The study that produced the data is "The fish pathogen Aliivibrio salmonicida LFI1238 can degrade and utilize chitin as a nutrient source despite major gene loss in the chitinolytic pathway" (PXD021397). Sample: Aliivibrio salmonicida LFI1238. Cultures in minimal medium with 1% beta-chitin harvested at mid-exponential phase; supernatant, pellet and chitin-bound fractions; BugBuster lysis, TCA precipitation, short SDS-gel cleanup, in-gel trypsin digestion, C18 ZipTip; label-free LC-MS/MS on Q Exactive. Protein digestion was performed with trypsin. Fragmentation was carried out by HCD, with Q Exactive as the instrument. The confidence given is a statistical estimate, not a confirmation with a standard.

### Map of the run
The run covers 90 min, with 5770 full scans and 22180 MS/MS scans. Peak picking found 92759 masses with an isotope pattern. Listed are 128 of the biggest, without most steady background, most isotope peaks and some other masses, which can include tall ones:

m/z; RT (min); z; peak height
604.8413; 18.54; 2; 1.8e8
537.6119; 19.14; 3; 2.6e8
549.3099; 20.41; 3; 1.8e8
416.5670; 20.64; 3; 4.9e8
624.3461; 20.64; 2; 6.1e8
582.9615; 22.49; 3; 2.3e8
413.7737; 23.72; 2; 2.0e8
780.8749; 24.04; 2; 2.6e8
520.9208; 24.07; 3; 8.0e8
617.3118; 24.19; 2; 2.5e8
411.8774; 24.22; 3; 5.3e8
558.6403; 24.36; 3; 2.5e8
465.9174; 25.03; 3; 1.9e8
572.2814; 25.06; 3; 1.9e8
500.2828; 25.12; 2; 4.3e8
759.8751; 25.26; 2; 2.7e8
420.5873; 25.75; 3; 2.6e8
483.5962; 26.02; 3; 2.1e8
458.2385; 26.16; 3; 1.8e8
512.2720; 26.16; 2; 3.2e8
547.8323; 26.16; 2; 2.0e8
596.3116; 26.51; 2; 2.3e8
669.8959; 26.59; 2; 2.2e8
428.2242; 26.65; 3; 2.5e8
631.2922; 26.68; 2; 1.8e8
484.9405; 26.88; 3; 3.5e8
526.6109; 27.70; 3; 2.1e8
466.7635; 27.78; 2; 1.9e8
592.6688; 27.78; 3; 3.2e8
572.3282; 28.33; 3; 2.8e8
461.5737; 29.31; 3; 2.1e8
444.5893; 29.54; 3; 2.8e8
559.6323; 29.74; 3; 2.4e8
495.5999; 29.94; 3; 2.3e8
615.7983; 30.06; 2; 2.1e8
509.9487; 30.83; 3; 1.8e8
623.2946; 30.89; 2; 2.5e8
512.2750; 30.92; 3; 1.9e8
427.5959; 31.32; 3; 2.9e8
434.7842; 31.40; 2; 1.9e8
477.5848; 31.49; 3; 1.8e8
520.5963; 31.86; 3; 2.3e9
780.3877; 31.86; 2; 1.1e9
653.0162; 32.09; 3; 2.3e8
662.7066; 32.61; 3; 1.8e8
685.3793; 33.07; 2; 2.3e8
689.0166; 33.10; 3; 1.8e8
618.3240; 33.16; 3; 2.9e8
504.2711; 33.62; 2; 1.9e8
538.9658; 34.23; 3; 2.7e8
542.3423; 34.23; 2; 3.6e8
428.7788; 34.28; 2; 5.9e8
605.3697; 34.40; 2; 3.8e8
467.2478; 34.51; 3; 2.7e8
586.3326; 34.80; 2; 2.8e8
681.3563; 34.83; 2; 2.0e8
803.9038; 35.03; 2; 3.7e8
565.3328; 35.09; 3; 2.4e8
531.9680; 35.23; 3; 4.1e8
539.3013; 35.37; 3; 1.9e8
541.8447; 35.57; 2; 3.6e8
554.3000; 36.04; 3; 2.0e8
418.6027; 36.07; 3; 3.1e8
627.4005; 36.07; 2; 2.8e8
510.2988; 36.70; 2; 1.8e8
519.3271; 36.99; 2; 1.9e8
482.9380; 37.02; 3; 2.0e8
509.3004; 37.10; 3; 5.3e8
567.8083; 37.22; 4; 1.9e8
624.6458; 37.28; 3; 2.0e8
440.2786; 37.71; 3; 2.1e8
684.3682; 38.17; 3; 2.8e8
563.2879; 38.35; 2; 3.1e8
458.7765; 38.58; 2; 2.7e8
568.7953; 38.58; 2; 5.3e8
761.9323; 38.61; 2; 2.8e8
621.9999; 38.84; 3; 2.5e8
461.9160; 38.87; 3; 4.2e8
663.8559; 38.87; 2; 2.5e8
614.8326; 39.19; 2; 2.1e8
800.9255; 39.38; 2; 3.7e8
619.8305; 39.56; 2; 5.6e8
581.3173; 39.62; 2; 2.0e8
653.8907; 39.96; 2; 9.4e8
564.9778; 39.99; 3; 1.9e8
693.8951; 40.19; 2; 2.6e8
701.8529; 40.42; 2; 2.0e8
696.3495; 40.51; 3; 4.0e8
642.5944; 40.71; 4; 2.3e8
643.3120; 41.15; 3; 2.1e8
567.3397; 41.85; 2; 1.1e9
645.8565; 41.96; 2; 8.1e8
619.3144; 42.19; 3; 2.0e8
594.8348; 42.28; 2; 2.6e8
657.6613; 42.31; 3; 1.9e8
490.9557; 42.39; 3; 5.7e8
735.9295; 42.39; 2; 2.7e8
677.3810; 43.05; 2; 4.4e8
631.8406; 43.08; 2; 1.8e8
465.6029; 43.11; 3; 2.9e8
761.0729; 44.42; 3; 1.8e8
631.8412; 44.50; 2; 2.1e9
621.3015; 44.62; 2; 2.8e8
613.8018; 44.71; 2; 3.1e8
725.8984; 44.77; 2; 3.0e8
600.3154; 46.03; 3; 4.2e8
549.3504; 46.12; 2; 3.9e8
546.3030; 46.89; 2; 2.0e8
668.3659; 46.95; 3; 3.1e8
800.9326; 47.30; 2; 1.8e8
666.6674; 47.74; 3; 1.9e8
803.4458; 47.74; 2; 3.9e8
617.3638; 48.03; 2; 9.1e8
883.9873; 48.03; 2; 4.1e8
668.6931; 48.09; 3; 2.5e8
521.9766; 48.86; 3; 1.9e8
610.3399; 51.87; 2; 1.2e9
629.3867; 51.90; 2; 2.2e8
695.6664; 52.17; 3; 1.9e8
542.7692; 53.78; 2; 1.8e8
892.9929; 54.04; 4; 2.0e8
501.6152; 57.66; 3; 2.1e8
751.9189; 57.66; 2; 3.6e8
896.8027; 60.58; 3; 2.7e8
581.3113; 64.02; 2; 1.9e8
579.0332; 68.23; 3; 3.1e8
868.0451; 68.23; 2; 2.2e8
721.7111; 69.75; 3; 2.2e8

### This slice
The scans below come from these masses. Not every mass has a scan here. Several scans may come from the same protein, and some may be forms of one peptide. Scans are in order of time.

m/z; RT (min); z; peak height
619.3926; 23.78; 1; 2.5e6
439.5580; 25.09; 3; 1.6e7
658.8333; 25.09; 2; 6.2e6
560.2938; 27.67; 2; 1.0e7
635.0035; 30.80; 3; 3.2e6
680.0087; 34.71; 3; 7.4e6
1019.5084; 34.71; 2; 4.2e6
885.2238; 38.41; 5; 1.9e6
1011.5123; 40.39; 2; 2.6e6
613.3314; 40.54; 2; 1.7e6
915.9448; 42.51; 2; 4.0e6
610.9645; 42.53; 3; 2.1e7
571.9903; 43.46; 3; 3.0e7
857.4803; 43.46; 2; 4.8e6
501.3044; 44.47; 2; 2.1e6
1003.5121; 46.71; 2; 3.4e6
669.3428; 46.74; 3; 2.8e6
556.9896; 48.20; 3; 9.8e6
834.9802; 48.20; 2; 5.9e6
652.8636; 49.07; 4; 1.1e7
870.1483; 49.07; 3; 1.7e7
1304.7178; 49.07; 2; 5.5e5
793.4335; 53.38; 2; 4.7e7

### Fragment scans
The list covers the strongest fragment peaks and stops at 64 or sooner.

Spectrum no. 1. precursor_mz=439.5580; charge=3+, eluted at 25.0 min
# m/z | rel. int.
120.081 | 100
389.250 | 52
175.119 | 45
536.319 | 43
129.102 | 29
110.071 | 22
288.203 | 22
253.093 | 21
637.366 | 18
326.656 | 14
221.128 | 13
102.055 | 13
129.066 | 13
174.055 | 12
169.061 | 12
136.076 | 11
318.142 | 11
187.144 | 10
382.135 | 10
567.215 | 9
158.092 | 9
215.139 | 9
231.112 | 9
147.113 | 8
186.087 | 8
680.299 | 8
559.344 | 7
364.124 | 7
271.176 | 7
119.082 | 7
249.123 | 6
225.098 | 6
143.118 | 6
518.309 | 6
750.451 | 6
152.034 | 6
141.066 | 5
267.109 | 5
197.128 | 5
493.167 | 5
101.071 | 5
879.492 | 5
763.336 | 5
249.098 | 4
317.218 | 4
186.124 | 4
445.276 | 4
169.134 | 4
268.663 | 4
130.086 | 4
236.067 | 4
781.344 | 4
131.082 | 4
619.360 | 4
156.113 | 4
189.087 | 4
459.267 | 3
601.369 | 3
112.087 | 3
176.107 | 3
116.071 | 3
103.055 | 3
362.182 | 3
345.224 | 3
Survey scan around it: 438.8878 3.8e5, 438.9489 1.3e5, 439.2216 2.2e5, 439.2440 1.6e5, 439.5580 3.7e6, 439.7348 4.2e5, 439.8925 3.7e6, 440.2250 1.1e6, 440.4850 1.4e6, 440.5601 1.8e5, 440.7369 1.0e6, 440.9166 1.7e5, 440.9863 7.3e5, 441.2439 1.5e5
Peak assignments:
- y1, 175.119
- y2, 288.203
- y3, 389.250
- y4, 536.319
- y4^2+, 268.663
- y5, 637.366
- y6, 750.451
- y7, 879.492
- b2, 186.087
- b5, 567.215
- b6, 680.299
- b7, 781.344
- y2-NH3, 271.176
- y3-H2O^2+, 186.124
- y4-H2O, 518.309
- y5-H2O, 619.360
- b2-NH3, 169.061
- b7-H2O, 763.336
- a2, 158.092
- int LT-CO, 187.144
- int LT-H2O, 197.128
- int LT, 215.139
- int TF-CO, 221.128
- int DH-CO, 225.098
- int TF-H2O, 231.112
- int HE-H2O, 249.098
- int TF, 249.123
- int DH, 253.093
- int HE, 267.109
- int DHE-H2O, 364.124
- int DHE, 382.135
- imm. Q, 101.071
- imm. E, 102.055
- imm. H, 110.071
- imm. R-NH3, 112.087
- imm. F, 120.081
Sequence: GQDHELTFTLR - 0.99
Source protein: Heat shock protein (VSAL_I2085, B6EI33)

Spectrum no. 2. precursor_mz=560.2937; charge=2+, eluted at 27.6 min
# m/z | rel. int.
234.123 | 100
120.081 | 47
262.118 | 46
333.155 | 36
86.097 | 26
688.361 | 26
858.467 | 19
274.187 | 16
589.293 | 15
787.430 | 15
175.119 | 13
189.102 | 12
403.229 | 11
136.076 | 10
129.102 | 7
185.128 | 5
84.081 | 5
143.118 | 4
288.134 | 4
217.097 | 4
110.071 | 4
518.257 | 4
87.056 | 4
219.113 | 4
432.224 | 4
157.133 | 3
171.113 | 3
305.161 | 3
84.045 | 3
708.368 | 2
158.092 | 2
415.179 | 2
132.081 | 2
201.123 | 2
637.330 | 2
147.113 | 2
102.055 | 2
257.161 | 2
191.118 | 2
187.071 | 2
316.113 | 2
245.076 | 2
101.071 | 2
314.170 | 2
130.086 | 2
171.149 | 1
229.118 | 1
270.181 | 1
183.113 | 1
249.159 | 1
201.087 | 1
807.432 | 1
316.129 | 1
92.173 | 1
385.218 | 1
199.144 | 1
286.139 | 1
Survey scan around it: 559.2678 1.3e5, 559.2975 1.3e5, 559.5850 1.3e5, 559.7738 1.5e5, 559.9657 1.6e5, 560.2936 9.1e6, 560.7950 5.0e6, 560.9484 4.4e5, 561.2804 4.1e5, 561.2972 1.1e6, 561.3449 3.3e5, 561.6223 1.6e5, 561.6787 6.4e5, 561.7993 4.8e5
Peak assignments: -
Sequence: no confident match

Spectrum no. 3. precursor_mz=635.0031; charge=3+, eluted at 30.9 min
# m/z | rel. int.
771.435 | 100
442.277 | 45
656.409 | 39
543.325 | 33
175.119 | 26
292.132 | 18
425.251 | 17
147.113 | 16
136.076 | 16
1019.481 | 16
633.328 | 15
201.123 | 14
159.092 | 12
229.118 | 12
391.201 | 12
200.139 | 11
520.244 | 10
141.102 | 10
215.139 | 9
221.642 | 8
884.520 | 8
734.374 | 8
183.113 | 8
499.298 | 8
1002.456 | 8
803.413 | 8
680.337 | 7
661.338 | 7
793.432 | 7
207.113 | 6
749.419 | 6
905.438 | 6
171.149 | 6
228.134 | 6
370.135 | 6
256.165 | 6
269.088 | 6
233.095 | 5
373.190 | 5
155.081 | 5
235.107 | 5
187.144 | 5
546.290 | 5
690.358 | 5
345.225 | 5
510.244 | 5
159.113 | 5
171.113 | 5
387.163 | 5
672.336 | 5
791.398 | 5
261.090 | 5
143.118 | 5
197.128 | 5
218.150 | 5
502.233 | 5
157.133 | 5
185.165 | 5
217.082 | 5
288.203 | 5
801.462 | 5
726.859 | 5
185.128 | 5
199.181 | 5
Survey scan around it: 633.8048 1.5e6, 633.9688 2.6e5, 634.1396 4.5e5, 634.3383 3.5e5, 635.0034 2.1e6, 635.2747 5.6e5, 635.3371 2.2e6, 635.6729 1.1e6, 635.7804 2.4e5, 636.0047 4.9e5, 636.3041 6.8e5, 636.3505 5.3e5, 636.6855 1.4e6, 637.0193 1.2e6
Peak assignments: -
Sequence: not identified

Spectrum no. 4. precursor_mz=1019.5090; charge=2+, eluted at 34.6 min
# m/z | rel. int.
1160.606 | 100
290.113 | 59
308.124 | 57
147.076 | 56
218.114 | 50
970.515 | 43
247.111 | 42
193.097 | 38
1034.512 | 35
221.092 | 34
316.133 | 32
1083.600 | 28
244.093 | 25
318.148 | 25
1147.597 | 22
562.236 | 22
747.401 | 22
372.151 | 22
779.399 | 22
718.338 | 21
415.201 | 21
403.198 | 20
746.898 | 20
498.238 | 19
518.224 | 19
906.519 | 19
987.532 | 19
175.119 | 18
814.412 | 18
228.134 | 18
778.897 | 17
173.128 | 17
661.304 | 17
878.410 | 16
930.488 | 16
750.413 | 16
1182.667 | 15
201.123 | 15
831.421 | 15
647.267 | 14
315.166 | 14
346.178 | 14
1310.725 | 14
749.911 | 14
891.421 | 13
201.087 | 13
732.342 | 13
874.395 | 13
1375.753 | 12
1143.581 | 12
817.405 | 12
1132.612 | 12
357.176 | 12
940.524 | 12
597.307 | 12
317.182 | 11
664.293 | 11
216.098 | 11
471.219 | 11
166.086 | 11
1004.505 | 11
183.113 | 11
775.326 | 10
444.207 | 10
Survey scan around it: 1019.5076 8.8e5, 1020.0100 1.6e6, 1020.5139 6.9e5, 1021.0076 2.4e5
Peak assignments:
- y1, 147.076
- y2, 218.114
- y3, 317.182
- y8, 878.410
- y9, 1034.512
- y10, 1147.597
- b2, 221.092
- b3, 308.124
- b6, 664.293
- b8, 891.421
- b9, 1004.505
- b10, 1160.606
- y2-NH3, 201.087
- y8-CH4SO, 814.412
- y9-CH4SO, 970.515
- y10-CH4SO, 1083.600
- y11-CH4SO, 1182.667
- y12-CH4SO, 1310.725
- b3-H2O, 290.113
- b4-H2O, 403.198
- b5-NH3, 518.224
- b6-NH3, 647.267
- b7-NH3, 775.326
- b8-NH3, 874.395
- b10-NH3, 1143.581
- b14-H2O^2+, 778.897
- a2, 193.097
- a10, 1132.612
- int SL-CO, 173.128
- int SL-H2O, 183.113
- int SL, 201.123
- int NE-CO, 216.098
- int LN, 228.134
- int NE, 244.093
- int M(ox)V, 247.111
- int SLN, 315.166
- int PAM(ox), 316.133
- int AM(ox)V, 318.148
- int VM(ox)V, 346.178
- int LNE, 357.176
- int NEQ, 372.151
- int PAM(ox)V, 415.201
- int SLNE, 444.207
- int NEQV, 471.219
- int PAM(ox)VM(ox), 562.236
- int PAM(ox)VM(ox)V, 661.304
- b14-H2O^2+ isotope, 779.399
Sequence: GYSLNEQVIRPAM(ox)VM(ox)VAQ - 0.99
Source protein: Protein GrpE (grpE, B6EKA3)

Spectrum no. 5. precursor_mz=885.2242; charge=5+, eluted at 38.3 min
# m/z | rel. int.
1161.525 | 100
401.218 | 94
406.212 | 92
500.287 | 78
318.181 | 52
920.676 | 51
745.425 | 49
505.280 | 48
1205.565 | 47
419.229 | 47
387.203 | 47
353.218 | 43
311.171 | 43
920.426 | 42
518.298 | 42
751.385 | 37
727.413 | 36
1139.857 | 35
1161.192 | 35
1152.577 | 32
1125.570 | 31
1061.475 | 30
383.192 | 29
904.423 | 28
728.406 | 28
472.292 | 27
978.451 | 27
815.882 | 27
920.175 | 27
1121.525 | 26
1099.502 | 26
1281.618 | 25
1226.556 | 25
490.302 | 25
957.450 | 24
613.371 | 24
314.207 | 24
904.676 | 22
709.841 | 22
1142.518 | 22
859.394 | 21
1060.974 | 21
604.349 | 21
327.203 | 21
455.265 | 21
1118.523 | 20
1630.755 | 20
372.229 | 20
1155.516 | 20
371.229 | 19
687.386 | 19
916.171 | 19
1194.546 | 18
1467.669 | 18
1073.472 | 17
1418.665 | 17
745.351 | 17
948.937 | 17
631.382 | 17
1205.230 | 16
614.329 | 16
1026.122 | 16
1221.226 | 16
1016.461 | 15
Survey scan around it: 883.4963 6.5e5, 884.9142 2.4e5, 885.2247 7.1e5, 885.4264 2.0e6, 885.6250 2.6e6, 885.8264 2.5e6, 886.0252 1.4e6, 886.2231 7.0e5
Peak assignments:
- y3, 406.212
- y4, 505.280
- y5, 604.349
- y6, 751.385
- y10, 1152.577
- y11, 1281.618
- y12, 1418.665
- y12^2+, 709.841
- y14, 1630.755
- y14^2+, 815.882
- y15^2+, 859.394
- y19^2+, 1060.974
- y20^3+, 745.351
- y26^3+, 978.451
- y27^3+, 1016.461
- y31^3+, 1161.192
- y33^3+, 1226.556
- b3, 318.181
- b4, 419.229
- b5, 518.298
- b6, 631.382
- b7, 745.425
- y6-CH4SO, 687.386
- b4-H2O, 401.218
- b5-H2O, 500.287
- b6-H2O, 613.371
- b7-H2O, 727.413
- a5, 490.302
- int NPV, 311.171
- int LTV, 314.207
- int VIN, 327.203
- int GLTV, 371.229
- int PVGE, 383.192
- y19^2+ isotope, 1061.475
- y31^3+ isotope, 1161.525
Sequence: FGLTVINPVGETFNPEHHQAIGM(ox)QASPDHESNTVM(ox)VVMQK - 0.90
Source protein: Protein GrpE (grpE, B6EKA3)

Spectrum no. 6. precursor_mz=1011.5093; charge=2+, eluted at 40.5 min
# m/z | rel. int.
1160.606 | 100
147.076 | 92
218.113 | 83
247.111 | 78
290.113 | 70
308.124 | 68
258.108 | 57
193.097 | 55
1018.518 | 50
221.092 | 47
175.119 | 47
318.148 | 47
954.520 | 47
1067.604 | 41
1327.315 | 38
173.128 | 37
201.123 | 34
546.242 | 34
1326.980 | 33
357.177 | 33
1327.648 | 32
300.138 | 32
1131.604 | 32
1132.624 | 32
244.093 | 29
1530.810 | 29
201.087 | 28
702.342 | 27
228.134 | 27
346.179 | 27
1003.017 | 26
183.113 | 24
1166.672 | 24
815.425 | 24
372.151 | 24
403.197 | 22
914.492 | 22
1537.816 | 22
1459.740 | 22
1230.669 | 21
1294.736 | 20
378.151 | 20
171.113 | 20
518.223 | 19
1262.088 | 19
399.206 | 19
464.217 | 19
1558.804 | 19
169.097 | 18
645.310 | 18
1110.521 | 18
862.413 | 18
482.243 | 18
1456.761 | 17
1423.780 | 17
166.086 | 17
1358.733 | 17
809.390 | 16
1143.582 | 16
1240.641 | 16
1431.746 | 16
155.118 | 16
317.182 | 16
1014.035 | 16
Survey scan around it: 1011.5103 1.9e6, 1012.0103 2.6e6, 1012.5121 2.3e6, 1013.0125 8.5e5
Against scan 4, this peptide measures about 16.00 Da lighter. The peaks in common include scan 4's b2, b3, b10, y1, y2 and y3. Moved by the same mass: that scan's y8 to 862.413, y9 to 1018.518, y10 to 1131.604.
Peak assignments:
- y1, 147.076
- y2, 218.113
- y3, 317.182
- y4, 464.217
- y8, 862.413
- y9, 1018.518
- y10, 1131.604
- y11, 1230.669
- y12, 1358.733
- b2, 221.092
- b3, 308.124
- b10, 1160.606
- b13, 1459.740
- b14, 1558.804
- y2-NH3, 201.087
- y9-CH4SO, 954.520
- y10-CH4SO, 1067.604
- y11-CH4SO, 1166.672
- y12-CH4SO, 1294.736
- y13-CH4SO, 1423.780
- y14-CH4SO, 1537.816
- b3-H2O, 290.113
- b4-H2O, 403.197
- b5-NH3, 518.223
- b10-NH3, 1143.582
- b11-NH3, 1240.641
- a2, 193.097
- a13, 1431.746
- a14, 1530.810
- int PA, 169.097
- int VA, 171.113
- int SL-CO, 173.128
- int SL-H2O, 183.113
- int SL, 201.123
- int LN, 228.134
- int NE, 244.093
- int VM(ox), 247.111
- int EQ, 258.108
- int PAM, 300.138
- int M(ox)VA, 318.148
- int VM(ox)V, 346.179
- int LNE, 357.177
- int NEQ, 372.151
- int MVM(ox), 378.151
- int PAMV, 399.206
- int PAMVM(ox), 546.242
- int PAMVM(ox)V, 645.310
Sequence: GYSLNEQVIRPAMVM(ox)VAQ - 0.99
Source protein: Protein GrpE (grpE, B6EKA3)

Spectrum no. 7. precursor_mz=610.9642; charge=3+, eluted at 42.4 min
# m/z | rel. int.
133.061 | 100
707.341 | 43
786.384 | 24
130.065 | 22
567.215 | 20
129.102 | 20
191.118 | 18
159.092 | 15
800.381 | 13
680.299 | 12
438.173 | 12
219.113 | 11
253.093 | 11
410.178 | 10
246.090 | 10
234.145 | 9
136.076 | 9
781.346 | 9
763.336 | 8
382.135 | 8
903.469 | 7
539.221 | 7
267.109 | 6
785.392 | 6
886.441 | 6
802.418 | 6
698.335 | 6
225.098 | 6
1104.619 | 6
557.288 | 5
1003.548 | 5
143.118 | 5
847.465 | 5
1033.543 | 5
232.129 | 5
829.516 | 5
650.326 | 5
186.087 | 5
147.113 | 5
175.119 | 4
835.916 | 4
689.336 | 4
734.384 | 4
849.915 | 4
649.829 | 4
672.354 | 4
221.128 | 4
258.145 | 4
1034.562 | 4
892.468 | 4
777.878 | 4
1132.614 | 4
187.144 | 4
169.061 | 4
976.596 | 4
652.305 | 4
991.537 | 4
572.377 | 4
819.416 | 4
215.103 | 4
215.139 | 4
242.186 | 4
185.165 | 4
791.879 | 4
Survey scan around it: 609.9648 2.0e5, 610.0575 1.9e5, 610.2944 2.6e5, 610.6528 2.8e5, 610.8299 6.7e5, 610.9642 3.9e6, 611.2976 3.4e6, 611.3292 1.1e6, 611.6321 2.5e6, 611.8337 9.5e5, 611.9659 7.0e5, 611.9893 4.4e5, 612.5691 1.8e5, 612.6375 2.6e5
Against scan 1, the neutral mass is about 514.22 Da heavier. Recurring here: that scan's b2, b5, b6 and b7. Moved by the same mass: that scan's y1 to 689.336 (y5 here), y2 to 802.418 (y6 here), y3 to 903.469 (y7 here).
Peak assignments:
- y1, 133.061
- y2, 232.129
- y5, 689.336
- y6, 802.418
- y7, 903.469
- b2, 186.087
- b4, 438.173
- b5, 567.215
- b6, 680.299
- b7, 781.346
- b11^2+, 649.829
- b12^2+, 707.341
- b13^2+, 800.381
- b14^2+, 849.915
- y2-NH3, 215.103
- y6-NH3, 785.392
- y7-NH3, 886.441
- b2-NH3, 169.061
- b7-H2O, 763.336
- b12-H2O^2+, 698.335
- a4, 410.178
- a5, 539.221
- a6, 652.305
- int LT-CO, 187.144
- int LT, 215.139
- int DH-CO, 225.098
- int DH, 253.093
- int HE, 267.109
- int DHE, 382.135
- imm. W, 159.092
- b11^2+ isotope, 650.326
Sequence: GQDHELTFTLRDWVN - 0.99
Source protein: Heat shock protein (VSAL_I2085, B6EI33)

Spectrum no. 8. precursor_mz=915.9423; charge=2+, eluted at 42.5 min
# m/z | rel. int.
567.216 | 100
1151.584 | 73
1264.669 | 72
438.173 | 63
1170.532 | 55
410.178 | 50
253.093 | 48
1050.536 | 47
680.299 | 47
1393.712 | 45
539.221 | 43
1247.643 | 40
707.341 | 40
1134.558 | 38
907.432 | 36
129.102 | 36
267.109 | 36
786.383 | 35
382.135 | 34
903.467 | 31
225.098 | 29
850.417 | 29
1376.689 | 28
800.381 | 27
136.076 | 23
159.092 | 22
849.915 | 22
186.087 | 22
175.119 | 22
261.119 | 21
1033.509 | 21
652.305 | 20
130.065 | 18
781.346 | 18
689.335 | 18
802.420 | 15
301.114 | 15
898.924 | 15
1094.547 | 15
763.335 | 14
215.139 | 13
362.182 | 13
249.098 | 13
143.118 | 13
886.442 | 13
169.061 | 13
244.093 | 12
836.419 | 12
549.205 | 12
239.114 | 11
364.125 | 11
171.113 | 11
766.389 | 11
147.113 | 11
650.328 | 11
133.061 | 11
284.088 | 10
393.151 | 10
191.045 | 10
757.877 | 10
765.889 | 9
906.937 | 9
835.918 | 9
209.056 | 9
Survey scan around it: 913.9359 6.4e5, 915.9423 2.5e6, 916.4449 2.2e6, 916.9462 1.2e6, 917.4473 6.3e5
Same neutral mass as scan 7, at another charge and at about the same time. Shared peaks include that scan's b7, b12^2+, b13^2+, b14^2+, y1, y5, y6 and y7.
Peak assignments:
- y1, 133.061
- y5, 689.335
- y6, 802.420
- y7, 903.467
- y8, 1050.536
- y9, 1151.584
- y10, 1264.669
- y11, 1393.712
- y12^2+, 765.889
- b2, 186.087
- b3, 301.114
- b4, 438.173
- b5, 567.216
- b6, 680.299
- b7, 781.346
- b12^2+, 707.341
- b13^2+, 800.381
- b14^2+, 849.915
- y7-NH3, 886.442
- y8-NH3, 1033.509
- y9-NH3, 1134.558
- y10-NH3, 1247.643
- y11-NH3, 1376.689
- b2-NH3, 169.061
- b3-NH3, 284.088
- b5-H2O, 549.205
- b7-H2O, 763.335
- a4, 410.178
- a5, 539.221
- a6, 652.305
- parent-H2O^2+, 906.937
- parent-NH3^2+, 907.432
- int LT, 215.139
- int DH-CO, 225.098
- int HE-CO, 239.114
- int QD, 244.093
- int HE-H2O, 249.098
- int DH, 253.093
- int HE, 267.109
- int DHE-H2O, 364.125
- int DHE, 382.135
- imm. W, 159.092
- y12^2+ isotope, 766.389
- b14^2+ isotope, 850.417
Sequence: GQDHELTFTLRDWVN - 0.99
Source protein: Heat shock protein (VSAL_I2085, B6EI33)

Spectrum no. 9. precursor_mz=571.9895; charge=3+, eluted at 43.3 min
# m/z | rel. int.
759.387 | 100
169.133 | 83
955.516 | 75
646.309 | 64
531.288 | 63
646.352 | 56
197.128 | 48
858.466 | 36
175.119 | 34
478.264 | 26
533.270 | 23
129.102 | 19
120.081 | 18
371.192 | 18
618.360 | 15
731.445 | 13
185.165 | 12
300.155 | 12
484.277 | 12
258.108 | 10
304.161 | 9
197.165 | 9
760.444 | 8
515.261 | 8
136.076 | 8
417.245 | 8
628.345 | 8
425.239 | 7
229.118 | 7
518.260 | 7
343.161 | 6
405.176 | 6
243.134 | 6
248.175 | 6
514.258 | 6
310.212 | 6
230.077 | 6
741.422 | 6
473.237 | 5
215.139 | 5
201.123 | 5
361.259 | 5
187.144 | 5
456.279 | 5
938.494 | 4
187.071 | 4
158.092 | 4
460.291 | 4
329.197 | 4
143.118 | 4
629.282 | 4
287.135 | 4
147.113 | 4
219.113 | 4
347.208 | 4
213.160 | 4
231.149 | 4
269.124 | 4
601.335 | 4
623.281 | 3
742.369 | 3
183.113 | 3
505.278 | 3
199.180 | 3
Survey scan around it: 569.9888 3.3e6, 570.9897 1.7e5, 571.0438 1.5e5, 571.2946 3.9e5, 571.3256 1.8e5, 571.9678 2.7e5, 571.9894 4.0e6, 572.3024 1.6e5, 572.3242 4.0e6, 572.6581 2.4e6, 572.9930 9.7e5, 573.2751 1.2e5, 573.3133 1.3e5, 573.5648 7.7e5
Peak assignments:
- y1, 175.119
- y2, 304.161
- y3, 417.245
- y4, 531.288
- y5, 646.309
- y7, 858.466
- y8, 955.516
- y8^2+, 478.264
- b3, 347.208
- b5, 533.270
- b6, 646.352
- y1-NH3, 158.092
- y2-NH3, 287.135
- y4-NH3, 514.258
- y5-NH3, 629.282
- y6-NH3, 742.369
- y8-NH3, 938.494
- b3-H2O, 329.197
- b5-H2O, 515.261
- b6-H2O, 628.345
- b7-H2O, 741.422
- a2, 248.175
- a5, 505.278
- a6, 618.360
- int PV-CO, 169.133
- int VI-CO, 185.165
- int GE, 187.071
- int PV, 197.128
- int ID-CO, 201.123
- int VI, 213.160
- int EL-CO, 215.139
- int FA, 219.113
- int ID, 229.118
- int DN, 230.077
- int EL, 243.134
- int AGE, 258.108
- int GEL, 300.155
- int LPV, 310.212
- int IDN, 343.161
- int AGEL, 371.192
- int FAGE, 405.176
- int PVID, 425.239
- imm. F, 120.081
Sequence: KFAGELLPVIDNLER - 0.99
Source protein: Protein GrpE (grpE, B6EKA3)

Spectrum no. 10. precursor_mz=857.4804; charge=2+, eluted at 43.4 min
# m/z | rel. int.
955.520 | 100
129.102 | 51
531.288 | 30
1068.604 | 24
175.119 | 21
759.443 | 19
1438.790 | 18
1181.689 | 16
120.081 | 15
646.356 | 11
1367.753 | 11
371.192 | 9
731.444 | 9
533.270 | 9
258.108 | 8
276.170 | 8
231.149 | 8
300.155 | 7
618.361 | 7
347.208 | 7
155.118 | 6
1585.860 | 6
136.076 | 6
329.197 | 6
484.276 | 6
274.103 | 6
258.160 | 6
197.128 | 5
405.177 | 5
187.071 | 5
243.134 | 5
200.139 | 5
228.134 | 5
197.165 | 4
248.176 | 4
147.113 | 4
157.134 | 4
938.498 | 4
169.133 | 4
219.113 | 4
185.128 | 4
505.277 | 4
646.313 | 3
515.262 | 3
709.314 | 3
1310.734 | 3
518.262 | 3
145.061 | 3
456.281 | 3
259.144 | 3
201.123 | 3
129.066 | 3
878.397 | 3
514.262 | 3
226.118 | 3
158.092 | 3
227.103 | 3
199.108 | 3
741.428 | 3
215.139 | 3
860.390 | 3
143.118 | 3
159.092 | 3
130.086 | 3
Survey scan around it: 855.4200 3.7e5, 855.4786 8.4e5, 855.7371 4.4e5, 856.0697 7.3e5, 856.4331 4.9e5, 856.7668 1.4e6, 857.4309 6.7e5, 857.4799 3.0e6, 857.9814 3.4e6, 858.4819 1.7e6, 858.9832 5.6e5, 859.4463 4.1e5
Same neutral mass as scan 9, in a different charge state and at about the same time. Shared peaks include scan 9's b3, b5, b6, y1, y4, y5 and y8.
Peak assignments:
- y1, 175.119
- y4, 531.288
- y5, 646.313
- y8, 955.520
- y9, 1068.604
- y10, 1181.689
- y11, 1310.734
- y12, 1367.753
- y13, 1438.790
- y14, 1585.860
- b2, 276.170
- b3, 347.208
- b5, 533.270
- b6, 646.356
- b7, 759.443
- y1-NH3, 158.092
- y4-NH3, 514.262
- y8-NH3, 938.498
- b2-H2O, 258.160
- b2-NH3, 259.144
- b3-H2O, 329.197
- b5-H2O, 515.262
- b7-H2O, 741.428
- a2, 248.176
- a5, 505.277
- a6, 618.361
- a7, 731.444
- int AG, 129.066
- int PV-CO, 169.133
- int GE, 187.071
- int PV, 197.128
- int NL-CO, 200.139
- int EL-CO, 215.139
- int FA, 219.113
- int NL, 228.134
- int EL, 243.134
- int AGE, 258.108
- int GEL, 300.155
- int AGEL, 371.192
- int FAGE, 405.177
- imm. F, 120.081
Sequence: KFAGELLPVIDNLER - 0.99
Source protein: Protein GrpE (grpE, B6EKA3)

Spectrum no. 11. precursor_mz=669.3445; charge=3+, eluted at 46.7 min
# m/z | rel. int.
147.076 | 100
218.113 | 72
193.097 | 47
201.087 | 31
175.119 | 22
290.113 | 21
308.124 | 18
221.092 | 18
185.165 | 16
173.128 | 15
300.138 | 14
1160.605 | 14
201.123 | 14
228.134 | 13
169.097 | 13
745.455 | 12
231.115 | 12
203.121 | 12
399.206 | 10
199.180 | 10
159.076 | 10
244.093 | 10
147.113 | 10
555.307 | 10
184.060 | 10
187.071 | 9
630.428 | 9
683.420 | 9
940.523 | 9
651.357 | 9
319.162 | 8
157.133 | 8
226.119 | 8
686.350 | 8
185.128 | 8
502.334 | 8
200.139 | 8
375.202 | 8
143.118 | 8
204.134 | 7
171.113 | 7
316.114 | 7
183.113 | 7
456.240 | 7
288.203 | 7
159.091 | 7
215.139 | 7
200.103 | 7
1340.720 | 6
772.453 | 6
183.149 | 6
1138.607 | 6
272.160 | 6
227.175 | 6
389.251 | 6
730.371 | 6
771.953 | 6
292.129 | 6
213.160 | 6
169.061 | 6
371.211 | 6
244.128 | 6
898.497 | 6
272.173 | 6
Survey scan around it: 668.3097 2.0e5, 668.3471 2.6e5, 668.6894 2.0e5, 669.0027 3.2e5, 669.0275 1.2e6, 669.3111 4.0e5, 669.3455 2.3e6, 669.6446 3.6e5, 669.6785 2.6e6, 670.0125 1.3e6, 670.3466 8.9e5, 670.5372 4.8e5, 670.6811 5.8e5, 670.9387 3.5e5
Against scan 6, the neutral mass is about 15.99 Da lighter. Shared peaks include scan 6's b2, b3, b10, y1 and y2.
Peak assignments:
- y1, 147.076
- y2, 218.113
- b2, 221.092
- b3, 308.124
- b10, 1160.605
- b13^2+, 730.371
- y2-H2O, 200.103
- y2-NH3, 201.087
- b3-H2O, 290.113
- a2, 193.097
- int VA-CO, 143.118
- int PA, 169.097
- int VA, 171.113
- int SL-CO, 173.128
- int SL-H2O, 183.113
- int VI-CO, 185.165
- int LN-CO, 200.139
- int SL, 201.123
- int MV-CO, 203.121
- int VI, 213.160
- int LN, 228.134
- int MV, 231.115
- int NE, 244.093
- int PAM, 300.138
- int PAMV, 399.206
- int RPAM, 456.240
Sequence: GYSLNEQVIRPAMVMVAQ - 0.90
Source protein: Protein GrpE (grpE, B6EKA3)

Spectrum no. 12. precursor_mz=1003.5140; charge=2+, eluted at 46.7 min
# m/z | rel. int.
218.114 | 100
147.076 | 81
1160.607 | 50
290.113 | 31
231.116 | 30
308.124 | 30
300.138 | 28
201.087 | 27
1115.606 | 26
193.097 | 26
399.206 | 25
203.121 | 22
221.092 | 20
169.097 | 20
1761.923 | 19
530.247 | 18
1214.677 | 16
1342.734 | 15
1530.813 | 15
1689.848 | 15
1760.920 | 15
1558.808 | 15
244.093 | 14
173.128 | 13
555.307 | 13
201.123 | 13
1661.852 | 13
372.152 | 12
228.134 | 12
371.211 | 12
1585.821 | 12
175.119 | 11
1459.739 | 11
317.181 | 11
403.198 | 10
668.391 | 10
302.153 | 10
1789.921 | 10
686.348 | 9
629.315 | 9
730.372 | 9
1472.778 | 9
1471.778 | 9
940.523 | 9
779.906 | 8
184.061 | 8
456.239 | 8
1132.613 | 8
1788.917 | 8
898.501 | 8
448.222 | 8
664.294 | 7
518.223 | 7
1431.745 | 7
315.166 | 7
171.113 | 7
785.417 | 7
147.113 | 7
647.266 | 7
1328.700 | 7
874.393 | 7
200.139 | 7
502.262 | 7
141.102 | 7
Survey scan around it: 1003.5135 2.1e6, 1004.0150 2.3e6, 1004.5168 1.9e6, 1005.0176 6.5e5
The same neutral mass as scan 11, in a different charge state and at about the same time. Recurring here: that scan's b2, b3, b10, b13^2+, y1 and y2.
Peak assignments:
- y1, 147.076
- y2, 218.114
- y3, 317.181
- y4, 448.222
- y10, 1115.606
- y11, 1214.677
- y12, 1342.734
- y13, 1471.778
- y14, 1585.821
- b2, 221.092
- b3, 308.124
- b6, 664.294
- b10, 1160.607
- b12, 1328.700
- b13, 1459.739
- b13^2+, 730.372
- b14, 1558.808
- b14^2+, 779.906
- b15, 1689.848
- b16, 1788.917
- y2-NH3, 201.087
- b3-H2O, 290.113
- b4-H2O, 403.198
- b5-NH3, 518.223
- b6-NH3, 647.266
- b8-NH3, 874.393
- a2, 193.097
- a10, 1132.613
- a13, 1431.745
- a14, 1530.813
- a15, 1661.852
- a16, 1760.920
- int PA-CO, 141.102
- int PA, 169.097
- int VA, 171.113
- int SL-CO, 173.128
- int LN-CO, 200.139
- int SL, 201.123
- int MV-CO, 203.121
- int LN, 228.134
- int MV, 231.116
- int NE, 244.093
- int PAM, 300.138
- int AMV, 302.153
- int SLN, 315.166
- int NEQ, 372.152
- int PAMV, 399.206
- int RPAM, 456.239
- int PAMVM, 530.247
- int PAMVMV, 629.315
- y13 isotope, 1472.778
- a16 isotope, 1761.923
- b16 isotope, 1789.921
Sequence: GYSLNEQVIRPAMVMVAQ - 0.99
Source protein: Protein GrpE (grpE, B6EKA3)

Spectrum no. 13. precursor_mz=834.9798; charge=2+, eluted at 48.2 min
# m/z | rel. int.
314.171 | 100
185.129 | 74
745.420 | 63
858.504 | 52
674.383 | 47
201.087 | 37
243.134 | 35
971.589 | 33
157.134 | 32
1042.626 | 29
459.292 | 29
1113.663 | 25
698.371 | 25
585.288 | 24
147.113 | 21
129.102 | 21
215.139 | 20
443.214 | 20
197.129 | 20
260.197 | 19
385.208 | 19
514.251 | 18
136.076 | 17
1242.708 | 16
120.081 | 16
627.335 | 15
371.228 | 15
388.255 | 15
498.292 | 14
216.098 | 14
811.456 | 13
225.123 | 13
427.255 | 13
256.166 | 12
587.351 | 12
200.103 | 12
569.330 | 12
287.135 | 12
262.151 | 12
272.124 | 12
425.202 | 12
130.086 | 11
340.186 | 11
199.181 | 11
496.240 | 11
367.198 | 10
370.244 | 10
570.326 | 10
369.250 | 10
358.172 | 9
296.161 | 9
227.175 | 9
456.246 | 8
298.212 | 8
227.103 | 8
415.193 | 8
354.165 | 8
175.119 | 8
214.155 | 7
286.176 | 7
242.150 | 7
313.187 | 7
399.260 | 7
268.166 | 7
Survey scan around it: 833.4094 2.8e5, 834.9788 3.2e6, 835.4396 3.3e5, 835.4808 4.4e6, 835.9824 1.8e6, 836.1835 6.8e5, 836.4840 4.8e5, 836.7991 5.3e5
Peak assignments:
- y1, 147.113
- y2, 260.197
- y3, 388.255
- y4, 459.292
- y5, 587.351
- y6, 674.383
- y7, 745.420
- y8, 858.504
- y9, 971.589
- y10, 1042.626
- y11, 1113.663
- y12, 1242.708
- b2, 185.129
- b3, 314.171
- b4, 427.255
- b6, 627.335
- b7, 698.371
- b8, 811.456
- y1-H2O, 129.102
- y1-NH3, 130.086
- y3-H2O, 370.244
- y3-NH3, 371.228
- y5-NH3, 570.326
- b3-H2O, 296.161
- a2, 157.134
- a3, 286.176
- a4, 399.260
- int LL-CO, 199.181
- int QA, 200.103
- int AE, 201.087
- int QL-CO, 214.155
- int EL-CO, 215.139
- int SQ, 216.098
- int EL-H2O, 225.123
- int LL, 227.175
- int QL, 242.150
- int EL, 243.134
- int AAL, 256.166
- int EAA, 272.124
- int ASQ, 287.135
- int ALL, 298.212
- int AQL, 313.187
- int ASQA, 358.172
- int AALL, 369.250
- int LEAA, 385.208
- int SQAQ, 415.193
- int AELE, 443.214
Sequence: IAELEAALLASQAQLK - 0.99
Source protein: Protein GrpE (grpE, B6EKA3)

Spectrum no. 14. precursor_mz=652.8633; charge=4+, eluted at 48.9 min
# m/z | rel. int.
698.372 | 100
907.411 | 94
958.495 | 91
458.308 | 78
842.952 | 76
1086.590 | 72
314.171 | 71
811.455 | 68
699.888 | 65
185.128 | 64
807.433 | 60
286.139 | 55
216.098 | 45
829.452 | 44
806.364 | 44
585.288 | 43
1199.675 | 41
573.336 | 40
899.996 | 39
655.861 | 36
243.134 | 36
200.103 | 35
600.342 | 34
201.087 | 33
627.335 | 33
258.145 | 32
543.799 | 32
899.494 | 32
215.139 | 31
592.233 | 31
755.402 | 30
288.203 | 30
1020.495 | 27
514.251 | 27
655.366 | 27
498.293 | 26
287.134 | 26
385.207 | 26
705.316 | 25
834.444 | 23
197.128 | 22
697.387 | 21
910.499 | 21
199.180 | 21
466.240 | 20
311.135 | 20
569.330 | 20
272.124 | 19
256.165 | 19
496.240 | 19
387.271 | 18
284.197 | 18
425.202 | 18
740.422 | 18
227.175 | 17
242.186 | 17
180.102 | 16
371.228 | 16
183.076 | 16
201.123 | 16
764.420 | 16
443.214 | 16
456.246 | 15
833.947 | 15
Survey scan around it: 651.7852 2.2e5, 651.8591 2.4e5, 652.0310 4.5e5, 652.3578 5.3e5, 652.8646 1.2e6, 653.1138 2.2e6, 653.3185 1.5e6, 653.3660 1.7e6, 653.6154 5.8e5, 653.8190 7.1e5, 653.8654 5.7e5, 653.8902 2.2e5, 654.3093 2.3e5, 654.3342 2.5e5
Relative to scan 13, this peptide measures about 939.48 Da heavier. Shared peaks include scan 13's b2, b3, b6, b7 and b8. Moved by the same mass: that scan's y1 to 1086.590 (y9 here), y2 to 1199.675 (y10 here).
Peak assignments:
- y2, 288.203
- y3, 387.271
- y4, 458.308
- y5, 573.336
- y7, 829.452
- y8, 958.495
- y9, 1086.590
- y9^2+, 543.799
- y10, 1199.675
- y10^2+, 600.342
- y12^2+, 699.888
- y14^2+, 807.433
- y15^2+, 842.952
- y16^2+, 899.494
- b2, 185.128
- b3, 314.171
- b6, 627.335
- b7, 698.372
- b8, 811.455
- y11-H2O^2+, 655.366
- y11-NH3^2+, 655.861
- y13-NH3^2+, 755.402
- y15-H2O^2+, 833.947
- y15-NH3^2+, 834.444
- int AE-H2O, 183.076
- int LL-CO, 199.180
- int QA, 200.103
- int AE, 201.087
- int EL-CO, 215.139
- int SQ, 216.098
- int LL, 227.175
- int LK, 242.186
- int EL, 243.134
- int AAL, 256.165
- int KE, 258.145
- int EAA, 272.124
- int AVL, 284.197
- int DAV, 286.139
- int ASQ, 287.134
- int LKE, 371.228
- int LEAA, 385.207
- int AELE, 443.214
- y16^2+ isotope, 899.996
Sequence: IAELEAALLASQAQLKEQQDAVLR - 0.98
Source protein: Protein GrpE (grpE, B6EKA3)

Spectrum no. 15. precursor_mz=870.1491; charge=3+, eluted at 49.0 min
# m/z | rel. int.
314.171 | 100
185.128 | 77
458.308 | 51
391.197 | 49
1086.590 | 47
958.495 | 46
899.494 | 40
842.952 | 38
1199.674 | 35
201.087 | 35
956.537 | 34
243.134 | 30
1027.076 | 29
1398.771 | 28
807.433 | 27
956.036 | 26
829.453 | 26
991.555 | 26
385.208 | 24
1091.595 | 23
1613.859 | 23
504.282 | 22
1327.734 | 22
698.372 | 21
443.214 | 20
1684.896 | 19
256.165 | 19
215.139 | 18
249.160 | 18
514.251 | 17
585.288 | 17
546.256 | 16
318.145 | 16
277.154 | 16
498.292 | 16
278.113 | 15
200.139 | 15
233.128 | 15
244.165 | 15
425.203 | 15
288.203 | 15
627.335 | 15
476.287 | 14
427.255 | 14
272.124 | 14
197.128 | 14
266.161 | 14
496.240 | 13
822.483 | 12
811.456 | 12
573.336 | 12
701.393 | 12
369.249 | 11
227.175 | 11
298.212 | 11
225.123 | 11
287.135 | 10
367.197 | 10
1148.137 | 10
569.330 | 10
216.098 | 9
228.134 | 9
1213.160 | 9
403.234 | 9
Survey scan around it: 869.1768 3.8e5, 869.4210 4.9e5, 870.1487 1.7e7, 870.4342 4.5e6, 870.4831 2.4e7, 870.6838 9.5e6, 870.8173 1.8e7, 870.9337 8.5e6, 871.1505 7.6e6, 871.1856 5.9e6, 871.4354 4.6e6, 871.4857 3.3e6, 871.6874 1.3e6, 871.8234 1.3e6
The same neutral mass as scan 14, at another charge and at about the same time. Shared peaks include that scan's y5, y7, y8, y9, y10, y14^2+, y15^2+ and y16^2+.
Peak assignments:
- y2, 288.203
- y4, 458.308
- y5, 573.336
- y6, 701.393
- y7, 829.453
- y8, 958.495
- y9, 1086.590
- y10, 1199.674
- y11, 1327.734
- y12, 1398.771
- y14, 1613.859
- y14^2+, 807.433
- y15, 1684.896
- y15^2+, 842.952
- y16^2+, 899.494
- y17^2+, 956.036
- y18^2+, 991.555
- y19^2+, 1027.076
- y20^2+, 1091.595
- y21^2+, 1148.137
- b2, 185.128
- b3, 314.171
- b4, 427.255
- b6, 627.335
- b7, 698.372
- b8, 811.456
- int AE, 201.087
- int EL-CO, 215.139
- int SQ, 216.098
- int EL-H2O, 225.123
- int LL, 227.175
- int EL, 243.134
- int AAL, 256.165
- int EAA, 272.124
- int ASQ, 287.135
- int ALL, 298.212
- int AALL, 369.249
- int LEAA, 385.208
- int AELE, 443.214
- y17^2+ isotope, 956.537
Sequence: IAELEAALLASQAQLKEQQDAVLR - 0.99
Source protein: Protein GrpE (grpE, B6EKA3)

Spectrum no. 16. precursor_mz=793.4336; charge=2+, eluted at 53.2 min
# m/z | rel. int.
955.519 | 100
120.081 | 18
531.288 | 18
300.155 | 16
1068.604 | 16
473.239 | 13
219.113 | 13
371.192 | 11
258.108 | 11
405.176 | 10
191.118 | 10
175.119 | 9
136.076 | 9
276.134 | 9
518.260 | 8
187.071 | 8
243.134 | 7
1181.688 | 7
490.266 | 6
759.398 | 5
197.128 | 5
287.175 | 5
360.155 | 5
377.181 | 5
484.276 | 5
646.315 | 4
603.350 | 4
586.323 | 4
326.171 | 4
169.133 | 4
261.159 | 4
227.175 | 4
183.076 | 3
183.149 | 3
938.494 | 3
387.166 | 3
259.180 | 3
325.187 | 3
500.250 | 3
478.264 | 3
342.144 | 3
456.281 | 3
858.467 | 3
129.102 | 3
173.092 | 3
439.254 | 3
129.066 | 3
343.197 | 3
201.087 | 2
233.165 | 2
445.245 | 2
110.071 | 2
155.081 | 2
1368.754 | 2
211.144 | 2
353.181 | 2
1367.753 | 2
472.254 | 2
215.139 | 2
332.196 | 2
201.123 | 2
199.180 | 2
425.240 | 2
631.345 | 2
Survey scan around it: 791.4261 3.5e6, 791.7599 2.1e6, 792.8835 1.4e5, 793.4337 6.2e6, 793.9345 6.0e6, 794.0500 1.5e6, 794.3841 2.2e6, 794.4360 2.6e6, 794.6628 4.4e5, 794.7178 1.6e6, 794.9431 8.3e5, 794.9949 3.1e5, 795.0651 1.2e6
Against scan 10, the neutral mass is about 128.09 Da lighter. The peaks in common include that scan's y1, y4, y5, y8, y9, y10 and y12. Shifted by that mass: scan 10's b3 to 219.113 (b2 here), b5 to 405.176 (b4 here), b6 to 518.260 (b5 here), b7 to 631.345 (b6 here).
Peak assignments:
- y1, 175.119
- y4, 531.288
- y5, 646.315
- y6, 759.398
- y7, 858.467
- y8, 955.519
- y8^2+, 478.264
- y9, 1068.604
- y10, 1181.688
- y12, 1367.753
- b2, 219.113
- b3, 276.134
- b4, 405.176
- b5, 518.260
- b6, 631.345
- y8-NH3, 938.494
- b4-H2O, 387.166
- b5-H2O, 500.250
- a2, 191.118
- a4, 377.181
- a5, 490.266
- a6, 603.350
- int AG, 129.066
- int PV-CO, 169.133
- int LP-CO, 183.149
- int GE, 187.071
- int PV, 197.128
- int LL-CO, 199.180
- int LP, 211.144
- int EL-CO, 215.139
- int LL, 227.175
- int EL, 243.134
- int AGE, 258.108
- int GEL, 300.155
- int AGEL, 371.192
- int PVID, 425.240
- imm. F, 120.081
- y12 isotope, 1368.754
Sequence: FAGELLPVIDNLER - 0.99
Source protein: Protein GrpE (grpE, B6EKA3)

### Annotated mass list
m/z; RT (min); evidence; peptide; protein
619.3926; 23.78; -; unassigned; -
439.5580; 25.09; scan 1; GQDHELTFTLR; Heat shock protein (B6EI33)
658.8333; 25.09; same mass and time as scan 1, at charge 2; GQDHELTFTLR; Heat shock protein (B6EI33)
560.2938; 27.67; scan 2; unassigned; -
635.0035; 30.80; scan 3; unassigned; -
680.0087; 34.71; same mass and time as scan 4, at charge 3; GYSLNEQVIRPAM(ox)VM(ox)VAQ; grpE
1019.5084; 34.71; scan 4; GYSLNEQVIRPAM(ox)VM(ox)VAQ; grpE
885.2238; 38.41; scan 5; FGLTVINPVGETFNPEHHQAIGM(ox)QASPDHESNTVM(ox)VVMQK; grpE
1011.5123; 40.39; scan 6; GYSLNEQVIRPAMVM(ox)VAQ; grpE
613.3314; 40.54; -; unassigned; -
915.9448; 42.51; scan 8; GQDHELTFTLRDWVN; Heat shock protein (B6EI33)
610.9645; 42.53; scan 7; GQDHELTFTLRDWVN; Heat shock protein (B6EI33)
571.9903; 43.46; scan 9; KFAGELLPVIDNLER; grpE
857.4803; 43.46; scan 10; KFAGELLPVIDNLER; grpE
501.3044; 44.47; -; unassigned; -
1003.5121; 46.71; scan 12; GYSLNEQVIRPAMVMVAQ; grpE
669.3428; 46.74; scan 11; GYSLNEQVIRPAMVMVAQ; grpE
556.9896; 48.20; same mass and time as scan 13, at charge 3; IAELEAALLASQAQLK; grpE
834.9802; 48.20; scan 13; IAELEAALLASQAQLK; grpE
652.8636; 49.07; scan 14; IAELEAALLASQAQLKEQQDAVLR; grpE
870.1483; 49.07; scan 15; IAELEAALLASQAQLKEQQDAVLR; grpE
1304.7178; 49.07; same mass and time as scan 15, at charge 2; IAELEAALLASQAQLKEQQDAVLR; grpE
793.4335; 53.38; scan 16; FAGELLPVIDNLER; grpE

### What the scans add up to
- Scans 1, 7 and 8: 2 peptides of Heat shock protein (VSAL_I2085, B6EI33). These scans cover residues 133-147 of its 147 residues.
- Scans 4, 5, 6, 9, 10, 11, 12, 13, 14, 15 and 16: 6 peptides of Protein GrpE (grpE, B6EKA3). These scans cover residues 41-64, 90-104 and 137-194 of its 194 residues.